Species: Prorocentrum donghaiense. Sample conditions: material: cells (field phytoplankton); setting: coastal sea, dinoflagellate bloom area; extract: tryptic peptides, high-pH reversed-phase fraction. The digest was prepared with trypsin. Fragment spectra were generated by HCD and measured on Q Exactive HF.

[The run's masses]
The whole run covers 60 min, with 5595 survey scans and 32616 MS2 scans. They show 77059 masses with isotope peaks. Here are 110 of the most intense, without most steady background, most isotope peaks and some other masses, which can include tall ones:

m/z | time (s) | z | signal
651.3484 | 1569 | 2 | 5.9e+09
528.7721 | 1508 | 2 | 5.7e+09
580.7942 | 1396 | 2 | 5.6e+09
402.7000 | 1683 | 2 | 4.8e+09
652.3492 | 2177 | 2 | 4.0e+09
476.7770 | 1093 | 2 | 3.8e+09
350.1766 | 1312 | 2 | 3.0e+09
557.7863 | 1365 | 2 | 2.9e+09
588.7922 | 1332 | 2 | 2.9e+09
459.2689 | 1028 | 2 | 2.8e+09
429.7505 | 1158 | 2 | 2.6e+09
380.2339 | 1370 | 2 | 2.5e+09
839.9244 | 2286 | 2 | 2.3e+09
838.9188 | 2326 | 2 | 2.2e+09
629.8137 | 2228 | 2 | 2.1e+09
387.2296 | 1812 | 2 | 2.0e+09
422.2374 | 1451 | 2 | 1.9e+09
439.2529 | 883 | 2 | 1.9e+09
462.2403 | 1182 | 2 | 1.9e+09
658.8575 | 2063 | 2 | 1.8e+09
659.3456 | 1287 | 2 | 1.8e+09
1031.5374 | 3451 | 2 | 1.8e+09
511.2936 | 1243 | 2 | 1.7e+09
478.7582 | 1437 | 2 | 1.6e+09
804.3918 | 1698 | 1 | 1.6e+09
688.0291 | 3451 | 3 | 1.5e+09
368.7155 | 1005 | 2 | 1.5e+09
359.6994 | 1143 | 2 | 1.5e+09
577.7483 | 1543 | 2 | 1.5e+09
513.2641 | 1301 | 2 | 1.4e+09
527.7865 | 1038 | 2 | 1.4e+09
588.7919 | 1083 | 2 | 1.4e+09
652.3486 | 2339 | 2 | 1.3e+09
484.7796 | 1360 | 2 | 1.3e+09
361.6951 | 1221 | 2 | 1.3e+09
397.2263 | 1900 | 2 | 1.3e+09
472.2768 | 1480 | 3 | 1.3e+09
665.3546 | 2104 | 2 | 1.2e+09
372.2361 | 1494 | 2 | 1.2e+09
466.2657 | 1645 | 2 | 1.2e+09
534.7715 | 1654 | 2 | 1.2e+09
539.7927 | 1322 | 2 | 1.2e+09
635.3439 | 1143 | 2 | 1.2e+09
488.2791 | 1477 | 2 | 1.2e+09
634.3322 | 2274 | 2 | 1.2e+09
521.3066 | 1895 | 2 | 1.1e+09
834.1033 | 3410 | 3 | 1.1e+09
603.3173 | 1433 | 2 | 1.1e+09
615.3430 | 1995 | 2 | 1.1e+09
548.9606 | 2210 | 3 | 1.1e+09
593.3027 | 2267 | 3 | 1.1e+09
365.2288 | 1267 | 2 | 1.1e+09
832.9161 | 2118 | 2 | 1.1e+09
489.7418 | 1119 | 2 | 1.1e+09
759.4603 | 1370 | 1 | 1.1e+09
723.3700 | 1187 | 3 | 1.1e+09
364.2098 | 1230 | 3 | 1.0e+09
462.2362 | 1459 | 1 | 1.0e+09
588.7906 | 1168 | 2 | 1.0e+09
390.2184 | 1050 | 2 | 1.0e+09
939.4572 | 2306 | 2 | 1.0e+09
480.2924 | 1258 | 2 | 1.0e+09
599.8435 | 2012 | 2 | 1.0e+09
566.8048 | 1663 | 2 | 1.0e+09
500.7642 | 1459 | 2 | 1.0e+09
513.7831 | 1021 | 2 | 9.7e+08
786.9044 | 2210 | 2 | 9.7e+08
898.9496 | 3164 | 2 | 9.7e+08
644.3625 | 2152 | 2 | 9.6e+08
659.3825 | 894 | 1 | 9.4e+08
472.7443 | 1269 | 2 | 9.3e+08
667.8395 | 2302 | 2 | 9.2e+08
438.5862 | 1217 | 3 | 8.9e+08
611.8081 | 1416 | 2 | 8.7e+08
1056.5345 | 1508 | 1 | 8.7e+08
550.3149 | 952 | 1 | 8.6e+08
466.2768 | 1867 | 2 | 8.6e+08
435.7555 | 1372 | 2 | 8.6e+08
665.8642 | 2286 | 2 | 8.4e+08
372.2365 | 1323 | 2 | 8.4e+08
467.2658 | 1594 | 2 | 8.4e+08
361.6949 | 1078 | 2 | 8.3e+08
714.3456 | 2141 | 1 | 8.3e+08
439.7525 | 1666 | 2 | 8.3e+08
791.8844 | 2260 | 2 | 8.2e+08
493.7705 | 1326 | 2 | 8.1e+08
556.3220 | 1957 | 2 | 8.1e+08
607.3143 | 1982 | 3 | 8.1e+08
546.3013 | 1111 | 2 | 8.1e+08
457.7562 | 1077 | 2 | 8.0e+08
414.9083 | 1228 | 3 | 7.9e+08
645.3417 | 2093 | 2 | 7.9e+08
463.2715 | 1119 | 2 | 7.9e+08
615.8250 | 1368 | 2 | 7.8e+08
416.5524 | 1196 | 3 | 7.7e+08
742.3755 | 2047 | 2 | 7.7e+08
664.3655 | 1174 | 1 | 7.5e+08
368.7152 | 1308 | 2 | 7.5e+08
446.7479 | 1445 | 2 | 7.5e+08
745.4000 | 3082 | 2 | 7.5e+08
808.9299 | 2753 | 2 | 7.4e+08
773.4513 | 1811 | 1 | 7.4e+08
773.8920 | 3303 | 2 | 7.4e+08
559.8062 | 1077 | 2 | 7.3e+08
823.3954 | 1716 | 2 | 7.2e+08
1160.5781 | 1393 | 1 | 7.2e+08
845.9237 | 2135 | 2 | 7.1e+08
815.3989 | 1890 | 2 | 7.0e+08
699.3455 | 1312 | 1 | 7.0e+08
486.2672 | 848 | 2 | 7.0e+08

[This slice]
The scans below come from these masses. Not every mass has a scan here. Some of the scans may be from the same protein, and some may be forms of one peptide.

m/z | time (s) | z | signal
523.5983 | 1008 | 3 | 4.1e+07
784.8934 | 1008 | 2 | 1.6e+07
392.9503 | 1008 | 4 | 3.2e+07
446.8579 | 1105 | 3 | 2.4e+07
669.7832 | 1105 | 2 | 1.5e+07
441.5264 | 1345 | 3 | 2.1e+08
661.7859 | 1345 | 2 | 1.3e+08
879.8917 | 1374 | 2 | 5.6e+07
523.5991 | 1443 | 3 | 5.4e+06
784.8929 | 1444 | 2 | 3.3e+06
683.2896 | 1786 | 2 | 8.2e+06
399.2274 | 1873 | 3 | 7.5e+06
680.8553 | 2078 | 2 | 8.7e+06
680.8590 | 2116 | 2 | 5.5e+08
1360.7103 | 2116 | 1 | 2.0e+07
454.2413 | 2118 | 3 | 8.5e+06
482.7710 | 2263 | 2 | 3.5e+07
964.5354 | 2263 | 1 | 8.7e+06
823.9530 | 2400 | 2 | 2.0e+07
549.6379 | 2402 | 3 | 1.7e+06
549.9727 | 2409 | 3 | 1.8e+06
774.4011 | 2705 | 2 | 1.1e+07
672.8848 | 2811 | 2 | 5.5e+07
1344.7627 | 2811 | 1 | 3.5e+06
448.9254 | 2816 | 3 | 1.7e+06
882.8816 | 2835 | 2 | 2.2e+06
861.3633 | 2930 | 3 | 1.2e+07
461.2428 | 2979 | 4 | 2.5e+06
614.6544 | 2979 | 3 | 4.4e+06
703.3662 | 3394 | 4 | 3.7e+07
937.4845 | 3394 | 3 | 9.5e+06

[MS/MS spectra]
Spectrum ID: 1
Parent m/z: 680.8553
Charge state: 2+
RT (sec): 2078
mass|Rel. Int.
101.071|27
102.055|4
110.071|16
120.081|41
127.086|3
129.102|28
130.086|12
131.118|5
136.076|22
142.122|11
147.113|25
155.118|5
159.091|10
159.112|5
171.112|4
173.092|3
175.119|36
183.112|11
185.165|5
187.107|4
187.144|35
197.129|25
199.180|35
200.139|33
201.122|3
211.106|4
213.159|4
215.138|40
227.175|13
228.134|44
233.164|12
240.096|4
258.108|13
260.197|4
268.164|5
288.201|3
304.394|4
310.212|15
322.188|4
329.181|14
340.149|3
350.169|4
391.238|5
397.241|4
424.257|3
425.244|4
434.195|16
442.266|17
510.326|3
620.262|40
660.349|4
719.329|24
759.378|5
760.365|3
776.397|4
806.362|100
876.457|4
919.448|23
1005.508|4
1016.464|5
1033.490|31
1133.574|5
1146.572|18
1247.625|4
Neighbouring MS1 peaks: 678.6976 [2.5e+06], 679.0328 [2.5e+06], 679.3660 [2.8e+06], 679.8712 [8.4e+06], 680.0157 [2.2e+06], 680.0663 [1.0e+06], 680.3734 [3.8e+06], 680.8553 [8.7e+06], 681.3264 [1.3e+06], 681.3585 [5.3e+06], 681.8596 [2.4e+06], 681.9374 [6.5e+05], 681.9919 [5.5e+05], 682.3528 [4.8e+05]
Match: LTLNISVGESGDR 99%
Source protein: 50S ribosomal protein L5, chloroplastic (PCOR1329_LOCUS45512, A0ABN9U5U9, Prorocentrum cordatum)
Peaks accounted for: 175.119 (y1) | 434.195 (y4) | 620.262 (y6) | 719.329 (y7) | 806.362 (y8) | 919.448 (y9) | 1033.490 (y10) | 1146.572 (y11) | 1247.625 (y12) | 215.138 (b2) | 442.266 (b4) | 1016.464 (y10-NH3) | 197.129 (b2-H2O) | 310.212 (b3-H2O) | 424.257 (b4-H2O) | 425.244 (b4-NH3) | 187.144 (a2) | 159.112 (int(SV-CO)) | 183.112 (int(IS-H2O)) | 187.107 (int(SV)) | 200.139 (int(LN-CO)) | 201.122 (int(IS)) | 228.134 (int(LN)) | 329.181 (int(TLN)) | 102.055 (imm(E))

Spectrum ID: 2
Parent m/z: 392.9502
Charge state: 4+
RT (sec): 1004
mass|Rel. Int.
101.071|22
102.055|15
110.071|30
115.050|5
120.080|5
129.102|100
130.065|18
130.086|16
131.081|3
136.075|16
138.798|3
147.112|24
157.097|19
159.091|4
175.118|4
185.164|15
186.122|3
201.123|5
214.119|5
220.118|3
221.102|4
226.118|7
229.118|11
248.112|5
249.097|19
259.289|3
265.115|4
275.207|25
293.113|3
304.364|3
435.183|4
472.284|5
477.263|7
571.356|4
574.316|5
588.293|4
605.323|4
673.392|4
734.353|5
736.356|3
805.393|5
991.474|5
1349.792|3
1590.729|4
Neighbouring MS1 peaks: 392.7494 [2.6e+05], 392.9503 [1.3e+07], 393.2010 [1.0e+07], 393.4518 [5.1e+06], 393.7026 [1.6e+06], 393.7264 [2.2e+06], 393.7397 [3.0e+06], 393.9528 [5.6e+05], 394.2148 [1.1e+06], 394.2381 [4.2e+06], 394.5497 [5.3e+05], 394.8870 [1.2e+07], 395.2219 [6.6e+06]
Match: VGGVQHWAEQSDKK 99%
Source protein: phosphoserine transaminase (PCOR1329_LOCUS79045, A0ABN9XR52, Prorocentrum cordatum)
Peaks accounted for: 147.112 (y1) | 275.207 (y2) | 477.263 (y4) | 605.323 (y5) | 805.393 (y7) | 991.474 (y8) | 157.097 (b2) | 214.119 (b3) | 130.086 (y1-NH3) | 588.293 (y5-NH3) | 129.102 (a2) | 186.122 (a3) | 115.050 (int(GG)) | 101.071 (imm(Q)) | 102.055 (imm(E)) | 110.071 (imm(H)) | 159.091 (imm(W))

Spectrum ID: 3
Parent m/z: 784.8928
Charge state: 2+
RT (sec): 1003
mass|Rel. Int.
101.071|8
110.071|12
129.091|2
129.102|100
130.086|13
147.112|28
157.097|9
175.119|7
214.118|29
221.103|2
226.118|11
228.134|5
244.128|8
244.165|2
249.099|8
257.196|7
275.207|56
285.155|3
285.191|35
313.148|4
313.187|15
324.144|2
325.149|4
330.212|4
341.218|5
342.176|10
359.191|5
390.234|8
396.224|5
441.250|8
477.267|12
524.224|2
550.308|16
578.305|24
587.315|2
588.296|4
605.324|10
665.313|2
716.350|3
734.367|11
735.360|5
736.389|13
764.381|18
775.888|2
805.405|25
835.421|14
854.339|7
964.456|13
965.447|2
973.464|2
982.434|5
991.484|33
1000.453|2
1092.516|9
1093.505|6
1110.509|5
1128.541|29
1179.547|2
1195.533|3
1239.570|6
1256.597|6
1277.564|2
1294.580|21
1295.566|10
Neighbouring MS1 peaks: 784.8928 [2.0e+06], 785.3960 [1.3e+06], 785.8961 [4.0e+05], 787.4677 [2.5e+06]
Same neutral mass as scan 2, in a different charge state and at about the same time. Recurring here: that scan's b2, b3, y1, y2, y4, y5, y7 and y8.
Match: VGGVQHWAEQSDKK 99%
Source protein: phosphoserine transaminase (PCOR1329_LOCUS79045, A0ABN9XR52, Prorocentrum cordatum)
Peaks accounted for: 147.112 (y1) | 275.207 (y2) | 390.234 (y3) | 477.267 (y4) | 605.324 (y5) | 734.367 (y6) | 805.405 (y7) | 991.484 (y8) | 1128.541 (y9) | 1256.597 (y10) | 735.360 (y13^2) | 157.097 (b2) | 214.118 (b3) | 313.187 (b4) | 441.250 (b5) | 578.305 (b6) | 764.381 (b7) | 835.421 (b8) | 964.456 (b9) | 1092.516 (b10) | 1179.547 (b11) | 1294.580 (b12) | 130.086 (y1-NH3) | 257.196 (y2-H2O) | 587.315 (y5-H2O) | 588.296 (y5-NH3) | 716.350 (y6-H2O) | 973.464 (y8-H2O) | 1239.570 (y10-NH3) | 129.102 (a2) | 285.191 (a4) | 550.308 (a6) | 736.389 (a7) | 775.888 (precursor-H2O^2) | 228.134 (int(VQ)) | 244.128 (int(DK)) | 285.155 (int(GVQ)) | 324.144 (int(HW)) | 342.176 (int(GGVQ)) | 524.224 (int(HWAE)) | 101.071 (imm(Q)) | 110.071 (imm(H))

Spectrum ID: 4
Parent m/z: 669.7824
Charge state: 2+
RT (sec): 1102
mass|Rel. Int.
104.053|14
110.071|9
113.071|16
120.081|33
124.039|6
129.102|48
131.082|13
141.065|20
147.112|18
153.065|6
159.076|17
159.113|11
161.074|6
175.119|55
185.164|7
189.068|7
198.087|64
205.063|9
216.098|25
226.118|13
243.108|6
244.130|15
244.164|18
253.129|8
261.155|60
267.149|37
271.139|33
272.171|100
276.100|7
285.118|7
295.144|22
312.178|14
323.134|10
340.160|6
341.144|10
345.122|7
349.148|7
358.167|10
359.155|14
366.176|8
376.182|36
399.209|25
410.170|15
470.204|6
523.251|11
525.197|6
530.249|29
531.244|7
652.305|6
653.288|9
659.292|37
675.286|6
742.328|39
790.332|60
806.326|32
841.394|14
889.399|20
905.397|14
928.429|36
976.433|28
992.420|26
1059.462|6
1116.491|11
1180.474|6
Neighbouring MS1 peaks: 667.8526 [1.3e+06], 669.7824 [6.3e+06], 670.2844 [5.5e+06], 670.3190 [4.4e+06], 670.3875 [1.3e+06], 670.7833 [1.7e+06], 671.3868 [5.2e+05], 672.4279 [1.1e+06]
Match: GTGM(ox)SVMEMSHR 90%; or GTGMSVM(ox)EMSHR 5%
Source protein: phosphoserine transaminase (PCOR1329_LOCUS79045, A0ABN9XR52, Prorocentrum cordatum)
Peaks accounted for, assuming the first: 175.119 (y1) | 312.178 (y2) | 399.209 (y3) | 530.249 (y4) | 659.292 (y5) | 790.332 (y6) | 889.399 (y7) | 976.433 (y8) | 159.076 (b2) | 216.098 (b3) | 1059.462 (y9-CH4SO) | 1116.491 (y10-CH4SO) | 141.065 (b2-H2O) | 198.087 (b3-H2O) | 345.122 (b4-H2O) | 131.082 (a2) | 104.053 (imm(M)) | 110.071 (imm(H))

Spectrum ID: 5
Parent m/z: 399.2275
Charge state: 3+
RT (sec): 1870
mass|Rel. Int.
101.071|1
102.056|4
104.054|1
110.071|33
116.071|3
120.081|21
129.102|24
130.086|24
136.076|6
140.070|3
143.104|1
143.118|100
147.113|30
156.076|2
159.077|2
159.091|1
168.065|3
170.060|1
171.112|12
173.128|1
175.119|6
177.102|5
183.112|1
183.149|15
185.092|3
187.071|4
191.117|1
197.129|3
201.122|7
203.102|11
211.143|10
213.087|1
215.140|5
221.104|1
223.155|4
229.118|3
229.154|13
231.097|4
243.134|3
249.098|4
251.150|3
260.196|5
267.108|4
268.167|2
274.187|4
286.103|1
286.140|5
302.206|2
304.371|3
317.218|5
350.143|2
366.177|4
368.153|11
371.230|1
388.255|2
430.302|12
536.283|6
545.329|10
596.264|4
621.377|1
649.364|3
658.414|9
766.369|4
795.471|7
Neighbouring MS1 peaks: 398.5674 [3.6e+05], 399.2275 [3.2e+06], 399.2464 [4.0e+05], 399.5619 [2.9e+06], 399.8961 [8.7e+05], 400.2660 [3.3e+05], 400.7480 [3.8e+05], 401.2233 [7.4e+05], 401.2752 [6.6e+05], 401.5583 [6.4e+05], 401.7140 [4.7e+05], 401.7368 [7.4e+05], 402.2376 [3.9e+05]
Match: GITEHIDLGIK 98%
Source protein: 50S ribosomal protein L5, chloroplastic (PCOR1329_LOCUS45512, A0ABN9U5U9, Prorocentrum cordatum)
Peaks accounted for: 147.113 (y1) | 260.196 (y2) | 317.218 (y3) | 430.302 (y4) | 545.329 (y5) | 658.414 (y6) | 795.471 (y7) | 171.112 (b2) | 766.369 (b7) | 129.102 (y1-H2O) | 130.086 (y1-NH3) | 143.118 (a2) | 197.129 (int(IT-H2O)) | 201.122 (int(ID-CO)) | 203.102 (int(TE-CO)) | 213.087 (int(TE-H2O)) | 215.140 (int(IT)) | 223.155 (int(HI-CO)) | 229.118 (int(ID)) | 231.097 (int(TE)) | 249.098 (int(EH-H2O)) | 251.150 (int(HI)) | 267.108 (int(EH)) | 286.140 (int(DLG)) | 350.143 (int(TEH-H2O)) | 366.177 (int(HID)) | 368.153 (int(TEH)) | 102.056 (imm(E)) | 110.071 (imm(H))

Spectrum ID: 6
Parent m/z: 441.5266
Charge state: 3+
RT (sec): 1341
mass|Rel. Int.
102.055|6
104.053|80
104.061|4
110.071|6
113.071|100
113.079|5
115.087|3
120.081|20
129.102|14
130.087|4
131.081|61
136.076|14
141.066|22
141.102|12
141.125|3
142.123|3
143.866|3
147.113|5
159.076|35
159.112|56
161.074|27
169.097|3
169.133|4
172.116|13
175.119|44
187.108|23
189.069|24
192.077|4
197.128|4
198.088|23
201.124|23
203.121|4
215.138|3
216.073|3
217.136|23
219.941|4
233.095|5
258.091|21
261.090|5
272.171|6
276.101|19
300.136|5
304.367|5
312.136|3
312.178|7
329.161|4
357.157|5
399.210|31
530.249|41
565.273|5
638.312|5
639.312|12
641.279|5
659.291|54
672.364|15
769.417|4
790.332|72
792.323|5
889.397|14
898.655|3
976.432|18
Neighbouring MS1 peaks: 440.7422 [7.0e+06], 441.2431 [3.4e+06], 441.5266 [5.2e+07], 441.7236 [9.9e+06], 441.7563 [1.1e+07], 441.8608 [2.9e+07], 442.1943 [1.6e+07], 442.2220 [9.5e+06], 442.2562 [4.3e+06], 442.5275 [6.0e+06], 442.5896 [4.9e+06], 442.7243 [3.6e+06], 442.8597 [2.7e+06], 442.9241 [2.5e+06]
Against scan 4, this peptide measures about 15.99 Da lighter. Recurring here: that scan's y1, y2, y3, y4, y5, y6, y7 and y8.
Match: GTGMSVMEMSHR 99%
Source protein: phosphoserine transaminase (PCOR1329_LOCUS79045, A0ABN9XR52, Prorocentrum cordatum)
Peaks accounted for: 175.119 (y1) | 312.178 (y2) | 399.210 (y3) | 530.249 (y4) | 659.291 (y5) | 790.332 (y6) | 889.397 (y7) | 976.432 (y8) | 159.076 (b2) | 641.279 (y5-H2O) | 141.066 (b2-H2O) | 198.088 (b3-H2O) | 131.081 (a2) | 159.112 (int(SV-CO)) | 161.074 (int(GM-CO)) | 169.097 (int(SV-H2O)) | 187.108 (int(SV)) | 189.069 (int(GM)) | 233.095 (int(ME-CO)) | 258.091 (int(GMS-H2O)) | 261.090 (int(ME)) | 276.101 (int(GMS)) | 102.055 (imm(E)) | 104.053 (imm(M)) | 110.071 (imm(H))

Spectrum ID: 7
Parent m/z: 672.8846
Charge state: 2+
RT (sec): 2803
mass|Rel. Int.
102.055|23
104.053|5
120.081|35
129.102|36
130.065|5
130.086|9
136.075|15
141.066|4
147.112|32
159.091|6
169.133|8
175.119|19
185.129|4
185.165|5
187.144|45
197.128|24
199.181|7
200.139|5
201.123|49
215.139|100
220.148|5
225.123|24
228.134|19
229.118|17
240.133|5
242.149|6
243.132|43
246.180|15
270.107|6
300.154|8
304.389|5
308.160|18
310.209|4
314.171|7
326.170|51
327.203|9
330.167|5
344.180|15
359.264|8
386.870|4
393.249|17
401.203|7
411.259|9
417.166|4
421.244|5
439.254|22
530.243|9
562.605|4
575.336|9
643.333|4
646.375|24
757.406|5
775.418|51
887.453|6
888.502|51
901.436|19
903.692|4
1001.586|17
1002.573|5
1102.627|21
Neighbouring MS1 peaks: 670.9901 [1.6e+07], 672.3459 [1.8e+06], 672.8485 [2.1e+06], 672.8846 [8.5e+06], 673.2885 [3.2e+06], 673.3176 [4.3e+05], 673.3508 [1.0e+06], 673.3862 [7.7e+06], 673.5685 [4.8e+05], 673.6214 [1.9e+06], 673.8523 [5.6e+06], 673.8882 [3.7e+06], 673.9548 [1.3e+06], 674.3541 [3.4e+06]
Match: ELTLLEASELVK 99%
Source protein: Uncharacterized protein (PCOR1329_LOCUS930, A0ABN9PD37, Prorocentrum cordatum)
Peaks accounted for: 147.112 (y1) | 246.180 (y2) | 359.264 (y3) | 575.336 (y5) | 646.375 (y6) | 775.418 (y7) | 888.502 (y8) | 1001.586 (y9) | 1102.627 (y10) | 243.132 (b2) | 344.180 (b3) | 129.102 (y1-H2O) | 130.086 (y1-NH3) | 757.406 (y7-H2O) | 225.123 (b2-H2O) | 326.170 (b3-H2O) | 439.254 (b4-H2O) | 102.055 (a1) | 215.139 (a2) | 314.171 (int(LEA)) | 330.167 (int(SEL)) | 401.203 (int(LEAS))

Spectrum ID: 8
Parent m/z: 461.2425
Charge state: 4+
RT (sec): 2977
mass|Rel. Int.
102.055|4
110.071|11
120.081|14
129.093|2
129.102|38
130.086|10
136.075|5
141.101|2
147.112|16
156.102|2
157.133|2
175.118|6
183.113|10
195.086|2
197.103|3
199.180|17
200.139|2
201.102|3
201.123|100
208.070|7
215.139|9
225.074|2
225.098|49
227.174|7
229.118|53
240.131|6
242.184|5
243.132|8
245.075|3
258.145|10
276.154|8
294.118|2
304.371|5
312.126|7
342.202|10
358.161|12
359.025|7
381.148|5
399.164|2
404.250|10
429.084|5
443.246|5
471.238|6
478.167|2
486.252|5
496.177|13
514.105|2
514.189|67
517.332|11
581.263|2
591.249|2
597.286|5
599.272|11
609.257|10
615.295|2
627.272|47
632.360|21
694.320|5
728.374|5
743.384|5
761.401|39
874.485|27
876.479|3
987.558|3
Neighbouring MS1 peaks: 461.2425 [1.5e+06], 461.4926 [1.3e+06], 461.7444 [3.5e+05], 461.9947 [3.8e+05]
Match: SHSSDILDLLEDLKEK 99%
Source protein: Uncharacterized protein (PCOR1329_LOCUS79196, A0ABN9XWJ8, Prorocentrum cordatum)
Peaks accounted for: 147.112 (y1) | 276.154 (y2) | 404.250 (y3) | 517.332 (y4) | 632.360 (y5) | 761.401 (y6) | 874.485 (y7) | 225.098 (b2) | 312.126 (b3) | 399.164 (b4) | 514.189 (b5) | 627.272 (b6) | 129.102 (y1-H2O) | 130.086 (y1-NH3) | 258.145 (y2-H2O) | 743.384 (y6-H2O) | 294.118 (b3-H2O) | 381.148 (b4-H2O) | 496.177 (b5-H2O) | 609.257 (b6-H2O) | 197.103 (a2) | 199.180 (int(IL-CO)) | 201.123 (int(DI-CO)) | 215.139 (int(LE-CO)) | 227.174 (int(IL)) | 229.118 (int(DI)) | 242.184 (int(LK)) | 243.132 (int(LE)) | 245.075 (int(ED)) | 342.202 (int(DIL)) | 358.161 (int(LED)) | 486.252 (int(EDLK)) | 102.055 (imm(E)) | 110.071 (imm(H))

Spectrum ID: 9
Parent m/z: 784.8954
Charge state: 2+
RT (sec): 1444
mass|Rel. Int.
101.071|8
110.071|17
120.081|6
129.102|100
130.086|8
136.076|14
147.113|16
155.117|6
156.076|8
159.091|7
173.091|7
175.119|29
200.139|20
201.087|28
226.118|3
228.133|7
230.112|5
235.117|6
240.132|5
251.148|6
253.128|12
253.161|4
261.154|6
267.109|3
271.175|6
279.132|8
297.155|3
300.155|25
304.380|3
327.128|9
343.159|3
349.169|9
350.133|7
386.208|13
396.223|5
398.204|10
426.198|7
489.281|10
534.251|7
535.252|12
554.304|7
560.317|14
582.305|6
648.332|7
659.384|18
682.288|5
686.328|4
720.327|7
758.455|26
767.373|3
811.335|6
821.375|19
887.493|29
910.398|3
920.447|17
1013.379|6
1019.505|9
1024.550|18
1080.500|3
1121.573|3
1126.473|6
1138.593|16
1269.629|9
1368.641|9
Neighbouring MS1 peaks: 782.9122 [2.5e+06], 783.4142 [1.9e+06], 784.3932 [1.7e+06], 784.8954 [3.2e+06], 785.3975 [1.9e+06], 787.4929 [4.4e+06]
Match: AKADYVVTGQWSDK at M+1 99%
Source protein: phosphoserine transaminase (PCOR1329_LOCUS79045, A0ABN9XR52, Prorocentrum cordatum)
Peaks accounted for: 147.113 (y1) | 349.169 (y3) | 535.252 (y4) | 720.327 (y6) | 821.375 (y7) | 920.447 (y8) | 1019.505 (y9) | 1368.641 (y12) | 200.139 (b2) | 271.175 (b3) | 386.208 (b4) | 648.332 (b6) | 129.102 (y1-H2O) | 130.086 (y1-NH3) | 253.161 (b3-H2O) | 350.133 (int(ADY)) | 101.071 (imm(Q)) | 136.076 (imm(Y)) | 159.091 (imm(W))

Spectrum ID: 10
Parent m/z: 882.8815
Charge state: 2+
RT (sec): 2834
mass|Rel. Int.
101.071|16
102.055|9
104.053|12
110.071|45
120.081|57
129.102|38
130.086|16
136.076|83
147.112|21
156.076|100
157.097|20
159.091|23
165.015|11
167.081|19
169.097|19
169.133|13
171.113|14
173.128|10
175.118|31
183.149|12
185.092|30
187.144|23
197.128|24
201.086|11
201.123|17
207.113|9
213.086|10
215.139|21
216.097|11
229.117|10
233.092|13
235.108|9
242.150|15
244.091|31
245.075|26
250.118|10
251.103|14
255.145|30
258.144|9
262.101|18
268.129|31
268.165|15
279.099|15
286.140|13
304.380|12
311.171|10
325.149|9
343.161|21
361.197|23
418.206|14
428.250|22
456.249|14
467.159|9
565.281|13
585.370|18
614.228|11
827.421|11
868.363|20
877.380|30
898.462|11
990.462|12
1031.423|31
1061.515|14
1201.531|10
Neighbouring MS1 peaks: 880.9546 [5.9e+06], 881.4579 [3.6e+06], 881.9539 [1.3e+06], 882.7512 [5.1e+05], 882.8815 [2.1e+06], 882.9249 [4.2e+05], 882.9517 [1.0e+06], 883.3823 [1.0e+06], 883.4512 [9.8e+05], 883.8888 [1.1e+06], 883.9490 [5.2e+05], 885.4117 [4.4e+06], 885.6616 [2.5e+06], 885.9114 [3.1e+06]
Match: YDPSTGIYGMDFYVH 99%
Source protein: 50S ribosomal protein L5, chloroplastic (PCOR1329_LOCUS45512, A0ABN9U5U9, Prorocentrum cordatum)
Peaks accounted for: 156.076 (y1) | 255.145 (y2) | 418.206 (y3) | 565.281 (y4) | 868.363 (y7) | 1031.423 (y8) | 1201.531 (y10) | 279.099 (b2) | 251.103 (a2) | 268.129 (int(PST-H2O)) | 286.140 (int(PST)) | 343.161 (int(PSTG)) | 467.159 (int(YGMD)) | 104.053 (imm(M)) | 110.071 (imm(H)) | 120.081 (imm(F)) | 136.076 (imm(Y))

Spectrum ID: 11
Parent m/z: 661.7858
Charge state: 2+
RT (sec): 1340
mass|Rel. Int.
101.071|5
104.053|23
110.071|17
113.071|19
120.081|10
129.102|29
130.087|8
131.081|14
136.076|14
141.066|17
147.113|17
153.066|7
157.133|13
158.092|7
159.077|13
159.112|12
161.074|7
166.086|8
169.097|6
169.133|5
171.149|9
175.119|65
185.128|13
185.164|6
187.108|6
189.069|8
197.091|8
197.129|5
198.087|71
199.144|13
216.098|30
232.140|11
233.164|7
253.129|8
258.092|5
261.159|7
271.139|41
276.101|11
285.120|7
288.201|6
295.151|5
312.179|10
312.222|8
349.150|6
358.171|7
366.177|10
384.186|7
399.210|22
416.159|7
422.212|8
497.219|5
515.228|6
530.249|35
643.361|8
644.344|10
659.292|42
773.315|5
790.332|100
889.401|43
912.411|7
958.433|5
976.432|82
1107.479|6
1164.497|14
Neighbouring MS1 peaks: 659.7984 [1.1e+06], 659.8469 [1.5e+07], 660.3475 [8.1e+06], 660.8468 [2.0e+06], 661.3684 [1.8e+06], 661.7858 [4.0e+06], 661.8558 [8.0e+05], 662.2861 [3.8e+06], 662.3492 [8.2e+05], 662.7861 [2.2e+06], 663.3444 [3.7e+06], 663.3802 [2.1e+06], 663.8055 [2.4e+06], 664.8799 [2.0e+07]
Same neutral mass as scan 6, at another charge and at about the same time. The peaks in common include that scan's y1, y2, y3, y4, y5, y6, y7 and y8.
Match: GTGMSVMEMSHR 99%
Source protein: phosphoserine transaminase (PCOR1329_LOCUS79045, A0ABN9XR52, Prorocentrum cordatum)
Peaks accounted for: 175.119 (y1) | 312.179 (y2) | 399.210 (y3) | 530.249 (y4) | 659.292 (y5) | 790.332 (y6) | 889.401 (y7) | 976.432 (y8) | 1107.479 (y9) | 1164.497 (y10) | 159.077 (b2) | 216.098 (b3) | 158.092 (y1-NH3) | 295.151 (y2-NH3) | 141.066 (b2-H2O) | 198.087 (b3-H2O) | 416.159 (b5-H2O) | 515.228 (b6-H2O) | 131.081 (a2) | 159.112 (int(SV-CO)) | 161.074 (int(GM-CO)) | 169.097 (int(SV-H2O)) | 187.108 (int(SV)) | 189.069 (int(GM)) | 258.092 (int(GMS-H2O)) | 276.101 (int(GMS)) | 104.053 (imm(M)) | 110.071 (imm(H))

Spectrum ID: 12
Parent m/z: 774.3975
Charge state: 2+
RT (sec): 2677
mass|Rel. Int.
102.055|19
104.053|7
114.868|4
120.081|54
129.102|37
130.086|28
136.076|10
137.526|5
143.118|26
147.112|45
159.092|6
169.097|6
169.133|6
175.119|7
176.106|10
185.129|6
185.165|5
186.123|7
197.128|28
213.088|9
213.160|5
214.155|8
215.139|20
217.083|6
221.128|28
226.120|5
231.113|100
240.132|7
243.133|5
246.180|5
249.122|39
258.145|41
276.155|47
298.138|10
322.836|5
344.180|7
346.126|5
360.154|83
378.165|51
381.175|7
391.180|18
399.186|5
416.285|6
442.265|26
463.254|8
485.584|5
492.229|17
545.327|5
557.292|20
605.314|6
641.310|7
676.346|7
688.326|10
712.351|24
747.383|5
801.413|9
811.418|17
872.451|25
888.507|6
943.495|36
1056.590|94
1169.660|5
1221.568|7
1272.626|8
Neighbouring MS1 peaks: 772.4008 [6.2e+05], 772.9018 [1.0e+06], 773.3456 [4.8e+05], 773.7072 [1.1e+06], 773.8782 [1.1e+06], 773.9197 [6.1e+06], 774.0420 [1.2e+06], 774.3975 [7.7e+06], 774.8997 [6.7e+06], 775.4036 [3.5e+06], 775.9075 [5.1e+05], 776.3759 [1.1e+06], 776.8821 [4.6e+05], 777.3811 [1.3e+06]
Match: K(me)AIDDMIAALTDEK 90%
Source protein: Uncharacterized protein (PCOR1329_LOCUS65523, A0ABN9WAM1, Prorocentrum cordatum)
Peaks accounted for: 147.112 (y1) | 276.155 (y2) | 391.180 (y3) | 492.229 (y4) | 605.314 (y5) | 676.346 (y6) | 747.383 (y7) | 1221.568 (y11) | 214.155 (b2) | 442.265 (b4) | 557.292 (b5) | 688.326 (b6) | 801.413 (b7) | 872.451 (b8) | 943.495 (b9) | 1056.590 (b10) | 1272.626 (b12) | 129.102 (y1-H2O) | 130.086 (y1-NH3) | 258.145 (y2-H2O) | 197.128 (b2-NH3) | 185.129 (int(AI)) | 215.139 (int(LT)) | 217.083 (int(TD)) | 346.126 (int(TDE)) | 102.055 (imm(E)) | 104.053 (imm(M))

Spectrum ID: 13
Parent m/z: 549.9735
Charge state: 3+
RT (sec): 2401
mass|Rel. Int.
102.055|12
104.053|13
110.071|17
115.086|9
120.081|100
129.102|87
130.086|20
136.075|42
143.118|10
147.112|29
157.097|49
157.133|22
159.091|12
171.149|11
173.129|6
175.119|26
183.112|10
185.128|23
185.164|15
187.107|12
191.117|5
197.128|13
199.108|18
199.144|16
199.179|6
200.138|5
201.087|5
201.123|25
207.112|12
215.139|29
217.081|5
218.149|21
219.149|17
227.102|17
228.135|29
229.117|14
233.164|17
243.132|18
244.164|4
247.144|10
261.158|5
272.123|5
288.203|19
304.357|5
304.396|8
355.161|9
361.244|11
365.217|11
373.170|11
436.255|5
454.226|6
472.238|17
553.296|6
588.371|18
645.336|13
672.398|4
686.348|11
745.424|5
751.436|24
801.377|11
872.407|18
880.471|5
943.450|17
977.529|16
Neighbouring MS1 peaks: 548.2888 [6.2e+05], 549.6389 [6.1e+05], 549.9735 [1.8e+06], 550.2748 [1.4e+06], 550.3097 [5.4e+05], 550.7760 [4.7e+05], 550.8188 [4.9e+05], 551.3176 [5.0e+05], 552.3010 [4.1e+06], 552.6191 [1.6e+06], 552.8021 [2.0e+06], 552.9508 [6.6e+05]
Match: VGDTVVVPEYGGITLK at M+1 99%
Source protein: Uncharacterized protein (PCOR1329_LOCUS55780, A0ABN9V9B7, Prorocentrum cordatum)
Peaks accounted for: 147.112 (y1) | 361.244 (y3) | 588.371 (y6) | 751.436 (y7) | 880.471 (y8) | 977.529 (y9) | 157.097 (b2) | 272.123 (b3) | 373.170 (b4) | 472.238 (b5) | 130.086 (y1-NH3) | 355.161 (b4-H2O) | 454.226 (b5-H2O) | 553.296 (b6-H2O) | 129.102 (a2) | 228.135 (int(GGI)) | 102.055 (imm(E)) | 136.075 (imm(Y))

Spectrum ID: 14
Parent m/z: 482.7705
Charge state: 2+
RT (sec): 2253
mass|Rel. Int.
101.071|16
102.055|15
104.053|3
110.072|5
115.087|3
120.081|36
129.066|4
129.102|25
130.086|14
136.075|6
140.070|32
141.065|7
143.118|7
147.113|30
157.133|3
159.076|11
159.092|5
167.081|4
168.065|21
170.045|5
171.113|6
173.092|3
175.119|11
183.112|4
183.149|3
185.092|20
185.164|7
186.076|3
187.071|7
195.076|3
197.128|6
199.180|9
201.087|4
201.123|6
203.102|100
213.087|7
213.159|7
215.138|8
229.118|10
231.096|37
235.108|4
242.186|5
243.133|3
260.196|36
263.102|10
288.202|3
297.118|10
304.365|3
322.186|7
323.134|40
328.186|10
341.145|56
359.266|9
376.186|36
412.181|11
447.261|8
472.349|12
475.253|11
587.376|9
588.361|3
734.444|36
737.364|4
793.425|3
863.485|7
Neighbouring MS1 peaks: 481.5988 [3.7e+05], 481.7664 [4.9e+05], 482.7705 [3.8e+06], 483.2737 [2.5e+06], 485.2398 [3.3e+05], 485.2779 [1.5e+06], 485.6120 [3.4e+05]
Match: TEFDLVLK 99%
Source protein: Uncharacterized protein (PCOR1329_LOCUS930, A0ABN9PD37, Prorocentrum cordatum)
Peaks accounted for: 147.113 (y1) | 260.196 (y2) | 359.266 (y3) | 472.349 (y4) | 587.376 (y5) | 734.444 (y6) | 863.485 (y7) | 231.096 (b2) | 129.102 (y1-H2O) | 130.086 (y1-NH3) | 242.186 (y2-H2O) | 213.087 (b2-H2O) | 203.102 (a2) | 328.186 (int(DLV)) | 376.186 (int(FDL)) | 475.253 (int(FDLV)) | 102.055 (imm(E)) | 120.081 (imm(F))

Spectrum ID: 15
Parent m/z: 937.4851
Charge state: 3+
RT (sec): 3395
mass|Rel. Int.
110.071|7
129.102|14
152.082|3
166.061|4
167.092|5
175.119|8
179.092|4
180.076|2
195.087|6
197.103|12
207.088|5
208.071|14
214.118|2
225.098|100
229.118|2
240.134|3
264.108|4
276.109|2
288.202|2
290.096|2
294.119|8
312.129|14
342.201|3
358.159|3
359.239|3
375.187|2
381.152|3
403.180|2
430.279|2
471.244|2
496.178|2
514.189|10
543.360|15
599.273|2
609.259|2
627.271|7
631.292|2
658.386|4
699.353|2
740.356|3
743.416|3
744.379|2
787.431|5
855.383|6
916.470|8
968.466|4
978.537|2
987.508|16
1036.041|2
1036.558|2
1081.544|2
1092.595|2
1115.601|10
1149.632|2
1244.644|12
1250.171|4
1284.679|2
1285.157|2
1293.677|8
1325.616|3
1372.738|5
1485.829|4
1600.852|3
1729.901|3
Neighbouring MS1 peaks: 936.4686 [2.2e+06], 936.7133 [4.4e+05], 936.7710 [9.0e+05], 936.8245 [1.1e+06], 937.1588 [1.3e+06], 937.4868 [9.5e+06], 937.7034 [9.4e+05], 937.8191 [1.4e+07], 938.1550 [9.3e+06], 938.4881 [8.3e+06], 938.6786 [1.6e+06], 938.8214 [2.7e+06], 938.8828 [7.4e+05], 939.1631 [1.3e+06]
Against scan 8, this peptide measures about 968.49 Da heavier. The peaks in common include scan 8's b2, b3, b5 and b6. Moved by the same mass: scan 8's y1 to 1115.601 (y10 here), y2 to 1244.644 (y11 here), y3 to 1372.738 (y12 here), y4 to 1485.829 (y13 here), y5 to 1600.852 (y14 here).
Match: SHSSDILDLLEDLKEKAEEDLAALR 99%
Source protein: Uncharacterized protein (PCOR1329_LOCUS79196, A0ABN9XWJ8, Prorocentrum cordatum)
Peaks accounted for: 175.119 (y1) | 288.202 (y2) | 359.239 (y3) | 430.279 (y4) | 543.360 (y5) | 658.386 (y6) | 787.431 (y7) | 916.470 (y8) | 987.508 (y9) | 1115.601 (y10) | 1244.644 (y11) | 1372.738 (y12) | 1485.829 (y13) | 743.416 (y13^2) | 1600.852 (y14) | 1729.901 (y15) | 978.537 (y17^2) | 1036.041 (y18^2) | 1092.595 (y19^2) | 1250.171 (y22^2) | 1293.677 (y23^2) | 225.098 (b2) | 312.129 (b3) | 514.189 (b5) | 627.271 (b6) | 740.356 (b7) | 855.383 (b8) | 968.466 (b9) | 1081.544 (b10) | 1325.616 (b12) | 1284.679 (y23-H2O^2) | 1285.157 (y23-NH3^2) | 207.088 (b2-H2O) | 294.119 (b3-H2O) | 381.152 (b4-H2O) | 496.178 (b5-H2O) | 609.259 (b6-H2O) | 197.103 (a2) | 599.273 (a6) | 229.118 (int(DI)) | 290.096 (int(SSD)) | 342.201 (int(DIL)) | 358.159 (int(LED)) | 403.180 (int(SSDI)) | 471.244 (int(DLLE)) | 110.071 (imm(H))

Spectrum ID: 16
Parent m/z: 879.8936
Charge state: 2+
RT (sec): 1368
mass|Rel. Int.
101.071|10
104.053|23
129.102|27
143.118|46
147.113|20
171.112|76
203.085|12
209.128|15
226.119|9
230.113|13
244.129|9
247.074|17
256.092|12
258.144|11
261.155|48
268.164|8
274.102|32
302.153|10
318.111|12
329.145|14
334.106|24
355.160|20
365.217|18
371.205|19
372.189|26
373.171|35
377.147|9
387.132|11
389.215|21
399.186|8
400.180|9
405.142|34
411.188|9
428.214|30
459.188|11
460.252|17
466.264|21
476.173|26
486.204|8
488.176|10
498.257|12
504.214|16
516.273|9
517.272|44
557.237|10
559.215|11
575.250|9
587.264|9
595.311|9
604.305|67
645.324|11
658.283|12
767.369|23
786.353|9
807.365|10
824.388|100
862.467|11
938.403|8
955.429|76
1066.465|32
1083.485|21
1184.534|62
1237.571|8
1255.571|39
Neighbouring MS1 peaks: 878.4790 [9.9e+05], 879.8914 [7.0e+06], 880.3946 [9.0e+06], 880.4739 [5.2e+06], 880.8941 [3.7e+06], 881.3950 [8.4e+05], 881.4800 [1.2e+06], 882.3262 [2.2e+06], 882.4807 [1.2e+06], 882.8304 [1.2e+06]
Match: unknown

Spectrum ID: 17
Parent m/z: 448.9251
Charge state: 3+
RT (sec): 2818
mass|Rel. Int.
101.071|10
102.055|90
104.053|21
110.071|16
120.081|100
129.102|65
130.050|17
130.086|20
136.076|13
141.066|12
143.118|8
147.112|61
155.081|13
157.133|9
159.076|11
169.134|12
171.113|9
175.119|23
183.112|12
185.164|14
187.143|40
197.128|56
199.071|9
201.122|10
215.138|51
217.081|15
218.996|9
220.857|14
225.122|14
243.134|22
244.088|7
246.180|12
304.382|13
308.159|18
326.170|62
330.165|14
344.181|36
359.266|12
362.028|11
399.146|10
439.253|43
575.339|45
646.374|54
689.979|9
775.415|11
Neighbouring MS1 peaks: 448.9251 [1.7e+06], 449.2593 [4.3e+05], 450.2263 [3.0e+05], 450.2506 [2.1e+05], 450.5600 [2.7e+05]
Same neutral mass as scan 7, at another charge and at about the same time. Shared peaks include that scan's b2, b3, y1, y2, y3, y5, y6 and y7.
Match: ELTLLEASELVK 99%
Source protein: Uncharacterized protein (PCOR1329_LOCUS930, A0ABN9PD37, Prorocentrum cordatum)
Peaks accounted for: 147.112 (y1) | 246.180 (y2) | 359.266 (y3) | 575.339 (y5) | 646.374 (y6) | 775.415 (y7) | 243.134 (b2) | 344.181 (b3) | 129.102 (y1-H2O) | 130.086 (y1-NH3) | 225.122 (b2-H2O) | 326.170 (b3-H2O) | 439.253 (b4-H2O) | 102.055 (a1) | 215.138 (a2) | 141.066 (int(AS-H2O)) | 159.076 (int(AS)) | 199.071 (int(SE-H2O)) | 217.081 (int(SE)) | 330.165 (int(SEL))

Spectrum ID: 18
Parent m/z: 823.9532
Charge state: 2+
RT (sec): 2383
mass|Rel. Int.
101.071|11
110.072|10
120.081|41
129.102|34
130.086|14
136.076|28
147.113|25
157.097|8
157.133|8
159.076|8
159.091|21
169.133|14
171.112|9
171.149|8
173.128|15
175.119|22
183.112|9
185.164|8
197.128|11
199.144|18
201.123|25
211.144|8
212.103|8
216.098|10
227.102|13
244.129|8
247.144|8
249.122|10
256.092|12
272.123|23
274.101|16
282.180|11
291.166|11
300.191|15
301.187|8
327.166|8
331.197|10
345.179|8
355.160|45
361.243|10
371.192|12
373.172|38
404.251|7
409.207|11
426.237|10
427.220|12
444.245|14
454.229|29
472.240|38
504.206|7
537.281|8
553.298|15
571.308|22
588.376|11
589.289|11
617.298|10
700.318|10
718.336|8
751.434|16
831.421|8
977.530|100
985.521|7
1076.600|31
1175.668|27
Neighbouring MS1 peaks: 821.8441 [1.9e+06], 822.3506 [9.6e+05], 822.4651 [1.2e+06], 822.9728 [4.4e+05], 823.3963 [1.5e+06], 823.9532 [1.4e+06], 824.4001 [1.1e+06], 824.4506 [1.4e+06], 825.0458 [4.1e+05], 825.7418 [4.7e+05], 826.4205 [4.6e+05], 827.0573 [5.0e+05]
Match: VGDTVVVPEYGGITLK 99%
Source protein: Uncharacterized protein (PCOR1329_LOCUS55780, A0ABN9V9B7, Prorocentrum cordatum)
Peaks accounted for: 147.113 (y1) | 361.243 (y3) | 588.376 (y6) | 751.434 (y7) | 977.530 (y9) | 1076.600 (y10) | 1175.668 (y11) | 157.097 (b2) | 272.123 (b3) | 373.172 (b4) | 472.240 (b5) | 571.308 (b6) | 130.086 (y1-NH3) | 355.160 (b4-H2O) | 454.229 (b5-H2O) | 553.298 (b6-H2O) | 129.102 (a2) | 244.129 (a3) | 345.179 (a4) | 444.245 (a5) | 169.133 (int(VP-CO)) | 171.112 (int(GI)) | 171.149 (int(VV-CO)) | 173.128 (int(TV-CO)) | 183.112 (int(TV-H2O)) | 197.128 (int(VP)) | 199.144 (int(VV)) | 201.123 (int(TV)) | 227.102 (int(PE)) | 256.092 (int(GDT-H2O)) | 274.101 (int(GDT)) | 282.180 (int(TVV-H2O)) | 300.191 (int(TVV)) | 504.206 (int(PEYGG)) | 136.076 (imm(Y))

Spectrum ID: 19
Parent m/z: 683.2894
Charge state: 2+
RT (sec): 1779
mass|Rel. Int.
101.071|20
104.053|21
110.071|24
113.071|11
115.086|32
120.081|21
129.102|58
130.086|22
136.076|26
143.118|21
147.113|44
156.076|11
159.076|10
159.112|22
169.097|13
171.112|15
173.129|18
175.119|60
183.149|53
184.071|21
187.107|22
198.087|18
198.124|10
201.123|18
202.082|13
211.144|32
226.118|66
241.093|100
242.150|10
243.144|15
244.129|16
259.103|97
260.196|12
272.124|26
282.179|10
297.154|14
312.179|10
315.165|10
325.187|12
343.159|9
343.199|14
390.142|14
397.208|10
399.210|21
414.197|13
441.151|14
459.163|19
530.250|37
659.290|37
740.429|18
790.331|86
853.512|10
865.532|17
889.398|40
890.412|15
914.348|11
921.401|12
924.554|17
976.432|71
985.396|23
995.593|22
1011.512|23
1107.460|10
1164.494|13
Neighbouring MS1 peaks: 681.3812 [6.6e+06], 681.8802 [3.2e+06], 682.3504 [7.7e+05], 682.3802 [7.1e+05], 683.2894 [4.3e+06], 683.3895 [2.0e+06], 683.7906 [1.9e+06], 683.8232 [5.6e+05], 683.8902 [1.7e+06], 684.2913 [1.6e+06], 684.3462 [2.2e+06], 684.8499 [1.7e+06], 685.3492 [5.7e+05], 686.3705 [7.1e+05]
Compared with scan 6, this peptide measures about 43.01 Da heavier. Recurring here: scan 6's y1, y2, y3, y4, y5, y6, y7 and y8. Shifted by that mass: scan 6's b2 to 202.082.
Match: (carb)-GTGMSVMEMSHR 85%
Source protein: phosphoserine transaminase (PCOR1329_LOCUS79045, A0ABN9XR52, Prorocentrum cordatum)
Peaks accounted for: 175.119 (y1) | 312.179 (y2) | 399.210 (y3) | 530.250 (y4) | 659.290 (y5) | 790.331 (y6) | 889.398 (y7) | 976.432 (y8) | 1164.494 (y10) | 202.082 (b2) | 259.103 (b3) | 390.142 (b4) | 184.071 (b2-H2O) | 241.093 (b3-H2O) | 459.163 (b5-H2O) | 159.076 (int(TG)) | 159.112 (int(SV-CO)) | 169.097 (int(SV-H2O)) | 187.107 (int(SV)) | 104.053 (imm(M)) | 110.071 (imm(H))

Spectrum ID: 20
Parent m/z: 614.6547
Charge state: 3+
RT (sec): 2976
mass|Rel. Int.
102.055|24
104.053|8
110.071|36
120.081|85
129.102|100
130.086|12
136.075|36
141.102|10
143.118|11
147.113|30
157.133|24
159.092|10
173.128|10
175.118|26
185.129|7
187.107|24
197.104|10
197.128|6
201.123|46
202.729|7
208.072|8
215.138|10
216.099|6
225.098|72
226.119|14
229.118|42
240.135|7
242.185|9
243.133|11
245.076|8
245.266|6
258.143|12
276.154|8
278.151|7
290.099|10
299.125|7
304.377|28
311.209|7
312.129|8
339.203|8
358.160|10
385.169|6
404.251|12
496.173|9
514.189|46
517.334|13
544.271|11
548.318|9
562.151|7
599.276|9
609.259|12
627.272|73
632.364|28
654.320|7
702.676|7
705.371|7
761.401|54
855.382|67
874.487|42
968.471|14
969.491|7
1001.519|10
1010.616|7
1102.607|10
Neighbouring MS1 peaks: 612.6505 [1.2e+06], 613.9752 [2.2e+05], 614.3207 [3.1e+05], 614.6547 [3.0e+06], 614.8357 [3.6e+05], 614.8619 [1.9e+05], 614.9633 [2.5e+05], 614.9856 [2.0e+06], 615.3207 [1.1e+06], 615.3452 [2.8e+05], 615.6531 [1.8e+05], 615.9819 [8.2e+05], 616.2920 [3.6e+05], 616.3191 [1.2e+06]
The same neutral mass as scan 8, at another charge and at about the same time. Shared peaks include that scan's b6, y1, y2, y3, y4, y5, y6 and y7.
Match: SHSSDILDLLEDLKEK 99%
Source protein: Uncharacterized protein (PCOR1329_LOCUS79196, A0ABN9XWJ8, Prorocentrum cordatum)
Peaks accounted for: 147.113 (y1) | 276.154 (y2) | 404.251 (y3) | 517.334 (y4) | 632.364 (y5) | 761.401 (y6) | 874.487 (y7) | 1102.607 (y9) | 225.098 (b2) | 312.129 (b3) | 514.189 (b5) | 627.272 (b6) | 855.382 (b8) | 968.471 (b9) | 129.102 (y1-H2O) | 130.086 (y1-NH3) | 258.143 (y2-H2O) | 496.173 (b5-H2O) | 609.259 (b6-H2O) | 197.104 (a2) | 599.276 (a6) | 201.123 (int(DI-CO)) | 215.138 (int(LE-CO)) | 229.118 (int(DI)) | 242.185 (int(LK)) | 243.133 (int(LE)) | 245.076 (int(ED)) | 290.099 (int(SSD)) | 358.160 (int(LED)) | 102.055 (imm(E)) | 110.071 (imm(H))

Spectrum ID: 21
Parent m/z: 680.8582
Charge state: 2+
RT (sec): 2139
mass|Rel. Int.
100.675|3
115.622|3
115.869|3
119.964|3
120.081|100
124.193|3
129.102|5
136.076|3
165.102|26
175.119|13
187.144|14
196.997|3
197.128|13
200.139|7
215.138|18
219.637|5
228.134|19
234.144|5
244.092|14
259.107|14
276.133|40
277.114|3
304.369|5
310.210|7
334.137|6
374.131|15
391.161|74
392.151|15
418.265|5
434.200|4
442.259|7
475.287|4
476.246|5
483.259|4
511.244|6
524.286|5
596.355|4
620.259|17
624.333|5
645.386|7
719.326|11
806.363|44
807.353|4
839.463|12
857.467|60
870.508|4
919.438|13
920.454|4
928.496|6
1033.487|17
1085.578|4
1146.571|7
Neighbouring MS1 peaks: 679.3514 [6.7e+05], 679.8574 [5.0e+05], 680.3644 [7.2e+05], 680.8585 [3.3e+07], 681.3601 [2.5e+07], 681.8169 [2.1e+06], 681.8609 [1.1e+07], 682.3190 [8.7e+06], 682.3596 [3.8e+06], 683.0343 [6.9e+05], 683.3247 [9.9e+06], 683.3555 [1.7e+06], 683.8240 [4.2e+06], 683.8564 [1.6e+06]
The same precursor as scan 1. Recurring here: scan 1's y1, y4, y6, y7, y8, y9, y10 and y11.
Match: LTLNISVGESGDR 99%
Source protein: 50S ribosomal protein L5, chloroplastic (PCOR1329_LOCUS45512, A0ABN9U5U9, Prorocentrum cordatum)
Peaks accounted for: 175.119 (y1) | 434.200 (y4) | 620.259 (y6) | 719.326 (y7) | 806.363 (y8) | 919.438 (y9) | 1033.487 (y10) | 1146.571 (y11) | 215.138 (b2) | 442.259 (b4) | 197.128 (b2-H2O) | 310.210 (b3-H2O) | 187.144 (a2)

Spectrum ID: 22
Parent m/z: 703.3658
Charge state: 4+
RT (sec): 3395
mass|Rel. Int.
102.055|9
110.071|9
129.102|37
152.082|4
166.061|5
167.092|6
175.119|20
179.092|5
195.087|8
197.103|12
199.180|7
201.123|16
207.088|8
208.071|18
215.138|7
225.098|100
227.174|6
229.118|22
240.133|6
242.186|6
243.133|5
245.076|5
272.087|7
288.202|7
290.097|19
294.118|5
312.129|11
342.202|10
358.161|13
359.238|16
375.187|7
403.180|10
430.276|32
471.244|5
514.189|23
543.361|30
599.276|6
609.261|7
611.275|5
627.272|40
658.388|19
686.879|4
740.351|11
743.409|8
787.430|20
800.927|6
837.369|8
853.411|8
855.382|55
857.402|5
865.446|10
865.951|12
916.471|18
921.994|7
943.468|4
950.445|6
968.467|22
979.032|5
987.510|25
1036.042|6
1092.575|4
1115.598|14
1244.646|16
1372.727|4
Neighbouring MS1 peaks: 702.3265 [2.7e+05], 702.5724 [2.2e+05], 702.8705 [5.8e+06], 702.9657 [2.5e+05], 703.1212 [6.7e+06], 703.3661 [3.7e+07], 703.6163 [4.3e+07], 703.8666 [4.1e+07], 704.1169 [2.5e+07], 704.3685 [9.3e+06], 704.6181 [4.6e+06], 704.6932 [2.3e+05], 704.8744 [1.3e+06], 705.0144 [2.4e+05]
The same neutral mass as scan 15, at another charge and at about the same time. Recurring here: that scan's y7, y8, y9, y10, y11, y12, y13^2 and y18^2.
Match: SHSSDILDLLEDLKEKAEEDLAALR 99%
Source protein: Uncharacterized protein (PCOR1329_LOCUS79196, A0ABN9XWJ8, Prorocentrum cordatum)
Peaks accounted for: 175.119 (y1) | 288.202 (y2) | 359.238 (y3) | 430.276 (y4) | 543.361 (y5) | 658.388 (y6) | 787.430 (y7) | 916.471 (y8) | 987.510 (y9) | 1115.598 (y10) | 1244.646 (y11) | 1372.727 (y12) | 686.879 (y12^2) | 743.409 (y13^2) | 800.927 (y14^2) | 865.446 (y15^2) | 921.994 (y16^2) | 1036.042 (y18^2) | 225.098 (b2) | 312.129 (b3) | 514.189 (b5) | 627.272 (b6) | 740.351 (b7) | 855.382 (b8) | 968.467 (b9) | 207.088 (b2-H2O) | 294.118 (b3-H2O) | 609.261 (b6-H2O) | 837.369 (b8-H2O) | 950.445 (b9-H2O) | 197.103 (a2) | 599.276 (a6) | 199.180 (int(IL-CO)) | 201.123 (int(DI-CO)) | 215.138 (int(LE-CO)) | 227.174 (int(IL)) | 229.118 (int(DI)) | 242.186 (int(LK)) | 243.133 (int(LE)) | 245.076 (int(ED)) | 272.087 (int(SSD-H2O)) | 290.097 (int(SSD)) | 342.202 (int(DIL)) | 358.161 (int(LED)) | 403.180 (int(SSDI)) | 471.244 (int(DLLE)) | 102.055 (imm(E)) | 110.071 (imm(H)) | 865.951 (y15^2 M+1)

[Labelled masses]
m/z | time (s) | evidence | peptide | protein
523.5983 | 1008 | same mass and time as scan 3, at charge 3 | VGGVQHWAEQSDKK | phosphoserine transaminase (A0ABN9XR52)
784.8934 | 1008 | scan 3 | VGGVQHWAEQSDKK | phosphoserine transaminase (A0ABN9XR52)
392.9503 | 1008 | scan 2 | VGGVQHWAEQSDKK | phosphoserine transaminase (A0ABN9XR52)
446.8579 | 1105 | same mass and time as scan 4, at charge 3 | GTGM(ox)SVMEMSHR (site uncertain) | phosphoserine transaminase (A0ABN9XR52)
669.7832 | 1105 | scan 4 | GTGM(ox)SVMEMSHR (site uncertain) | phosphoserine transaminase (A0ABN9XR52)
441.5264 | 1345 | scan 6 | GTGMSVMEMSHR | phosphoserine transaminase (A0ABN9XR52)
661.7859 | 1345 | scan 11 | GTGMSVMEMSHR | phosphoserine transaminase (A0ABN9XR52)
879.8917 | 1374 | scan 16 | unassigned | -
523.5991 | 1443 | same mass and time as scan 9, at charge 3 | AKADYVVTGQWSDK at M+1 | phosphoserine transaminase (A0ABN9XR52)
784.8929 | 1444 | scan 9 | AKADYVVTGQWSDK at M+1 | phosphoserine transaminase (A0ABN9XR52)
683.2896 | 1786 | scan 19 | (carb)-GTGMSVMEMSHR | phosphoserine transaminase (A0ABN9XR52)
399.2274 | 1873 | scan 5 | GITEHIDLGIK | 50S ribosomal protein L5, chloroplastic (A0ABN9U5U9)
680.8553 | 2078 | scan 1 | LTLNISVGESGDR | 50S ribosomal protein L5, chloroplastic (A0ABN9U5U9)
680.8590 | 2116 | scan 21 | LTLNISVGESGDR | 50S ribosomal protein L5, chloroplastic (A0ABN9U5U9)
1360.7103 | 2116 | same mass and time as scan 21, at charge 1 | LTLNISVGESGDR | 50S ribosomal protein L5, chloroplastic (A0ABN9U5U9)
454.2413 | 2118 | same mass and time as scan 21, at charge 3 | LTLNISVGESGDR | 50S ribosomal protein L5, chloroplastic (A0ABN9U5U9)
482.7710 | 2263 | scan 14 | TEFDLVLK | Uncharacterized protein (A0ABN9PD37)
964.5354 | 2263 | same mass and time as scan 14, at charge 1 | TEFDLVLK | Uncharacterized protein (A0ABN9PD37)
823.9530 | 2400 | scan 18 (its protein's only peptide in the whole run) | VGDTVVVPEYGGITLK | Uncharacterized protein (A0ABN9V9B7) (rests on one peptide)
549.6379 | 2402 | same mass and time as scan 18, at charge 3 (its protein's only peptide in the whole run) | VGDTVVVPEYGGITLK | Uncharacterized protein (A0ABN9V9B7) (rests on one peptide)
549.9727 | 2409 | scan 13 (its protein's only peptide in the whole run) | VGDTVVVPEYGGITLK at M+1 | Uncharacterized protein (A0ABN9V9B7) (rests on one peptide)
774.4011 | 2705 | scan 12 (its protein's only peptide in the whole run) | K(me)AIDDMIAALTDEK | Uncharacterized protein (A0ABN9WAM1) (rests on one peptide)
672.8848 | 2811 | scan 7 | ELTLLEASELVK | Uncharacterized protein (A0ABN9PD37)
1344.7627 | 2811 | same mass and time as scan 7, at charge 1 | ELTLLEASELVK | Uncharacterized protein (A0ABN9PD37)
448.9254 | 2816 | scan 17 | ELTLLEASELVK | Uncharacterized protein (A0ABN9PD37)
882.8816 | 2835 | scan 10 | YDPSTGIYGMDFYVH | 50S ribosomal protein L5, chloroplastic (A0ABN9U5U9)
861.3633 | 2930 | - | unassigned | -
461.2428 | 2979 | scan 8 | SHSSDILDLLEDLKEK | Uncharacterized protein (A0ABN9XWJ8)
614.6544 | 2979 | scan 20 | SHSSDILDLLEDLKEK | Uncharacterized protein (A0ABN9XWJ8)
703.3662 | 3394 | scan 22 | SHSSDILDLLEDLKEKAEEDLAALR | Uncharacterized protein (A0ABN9XWJ8)
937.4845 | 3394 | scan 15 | SHSSDILDLLEDLKEKAEEDLAALR | Uncharacterized protein (A0ABN9XWJ8)

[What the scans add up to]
- Scans 1, 5, 10 and 21: 3 peptides of 50S ribosomal protein L5, chloroplastic (PCOR1329_LOCUS45512, A0ABN9U5U9, Prorocentrum cordatum). These scans cover residues 47-59 and 135-160 of its 204 residues.
- Scans 2, 3, 4, 6, 9, 11 and 19: 3 peptides of phosphoserine transaminase (PCOR1329_LOCUS79045, A0ABN9XR52, Prorocentrum cordatum). These scans cover residues 33-44, 94-107 and 261-274 of its 368 residues.
- Scans 7, 14 and 17: 2 peptides of Uncharacterized protein (PCOR1329_LOCUS930, A0ABN9PD37, Prorocentrum cordatum). These scans cover residues 77-88 and 126-133 of its 194 residues.
- Scans 8, 15, 20 and 22: 2 peptides of Uncharacterized protein (PCOR1329_LOCUS79196, A0ABN9XWJ8, Prorocentrum cordatum). These scans cover residues 78-102 of its 275 residues.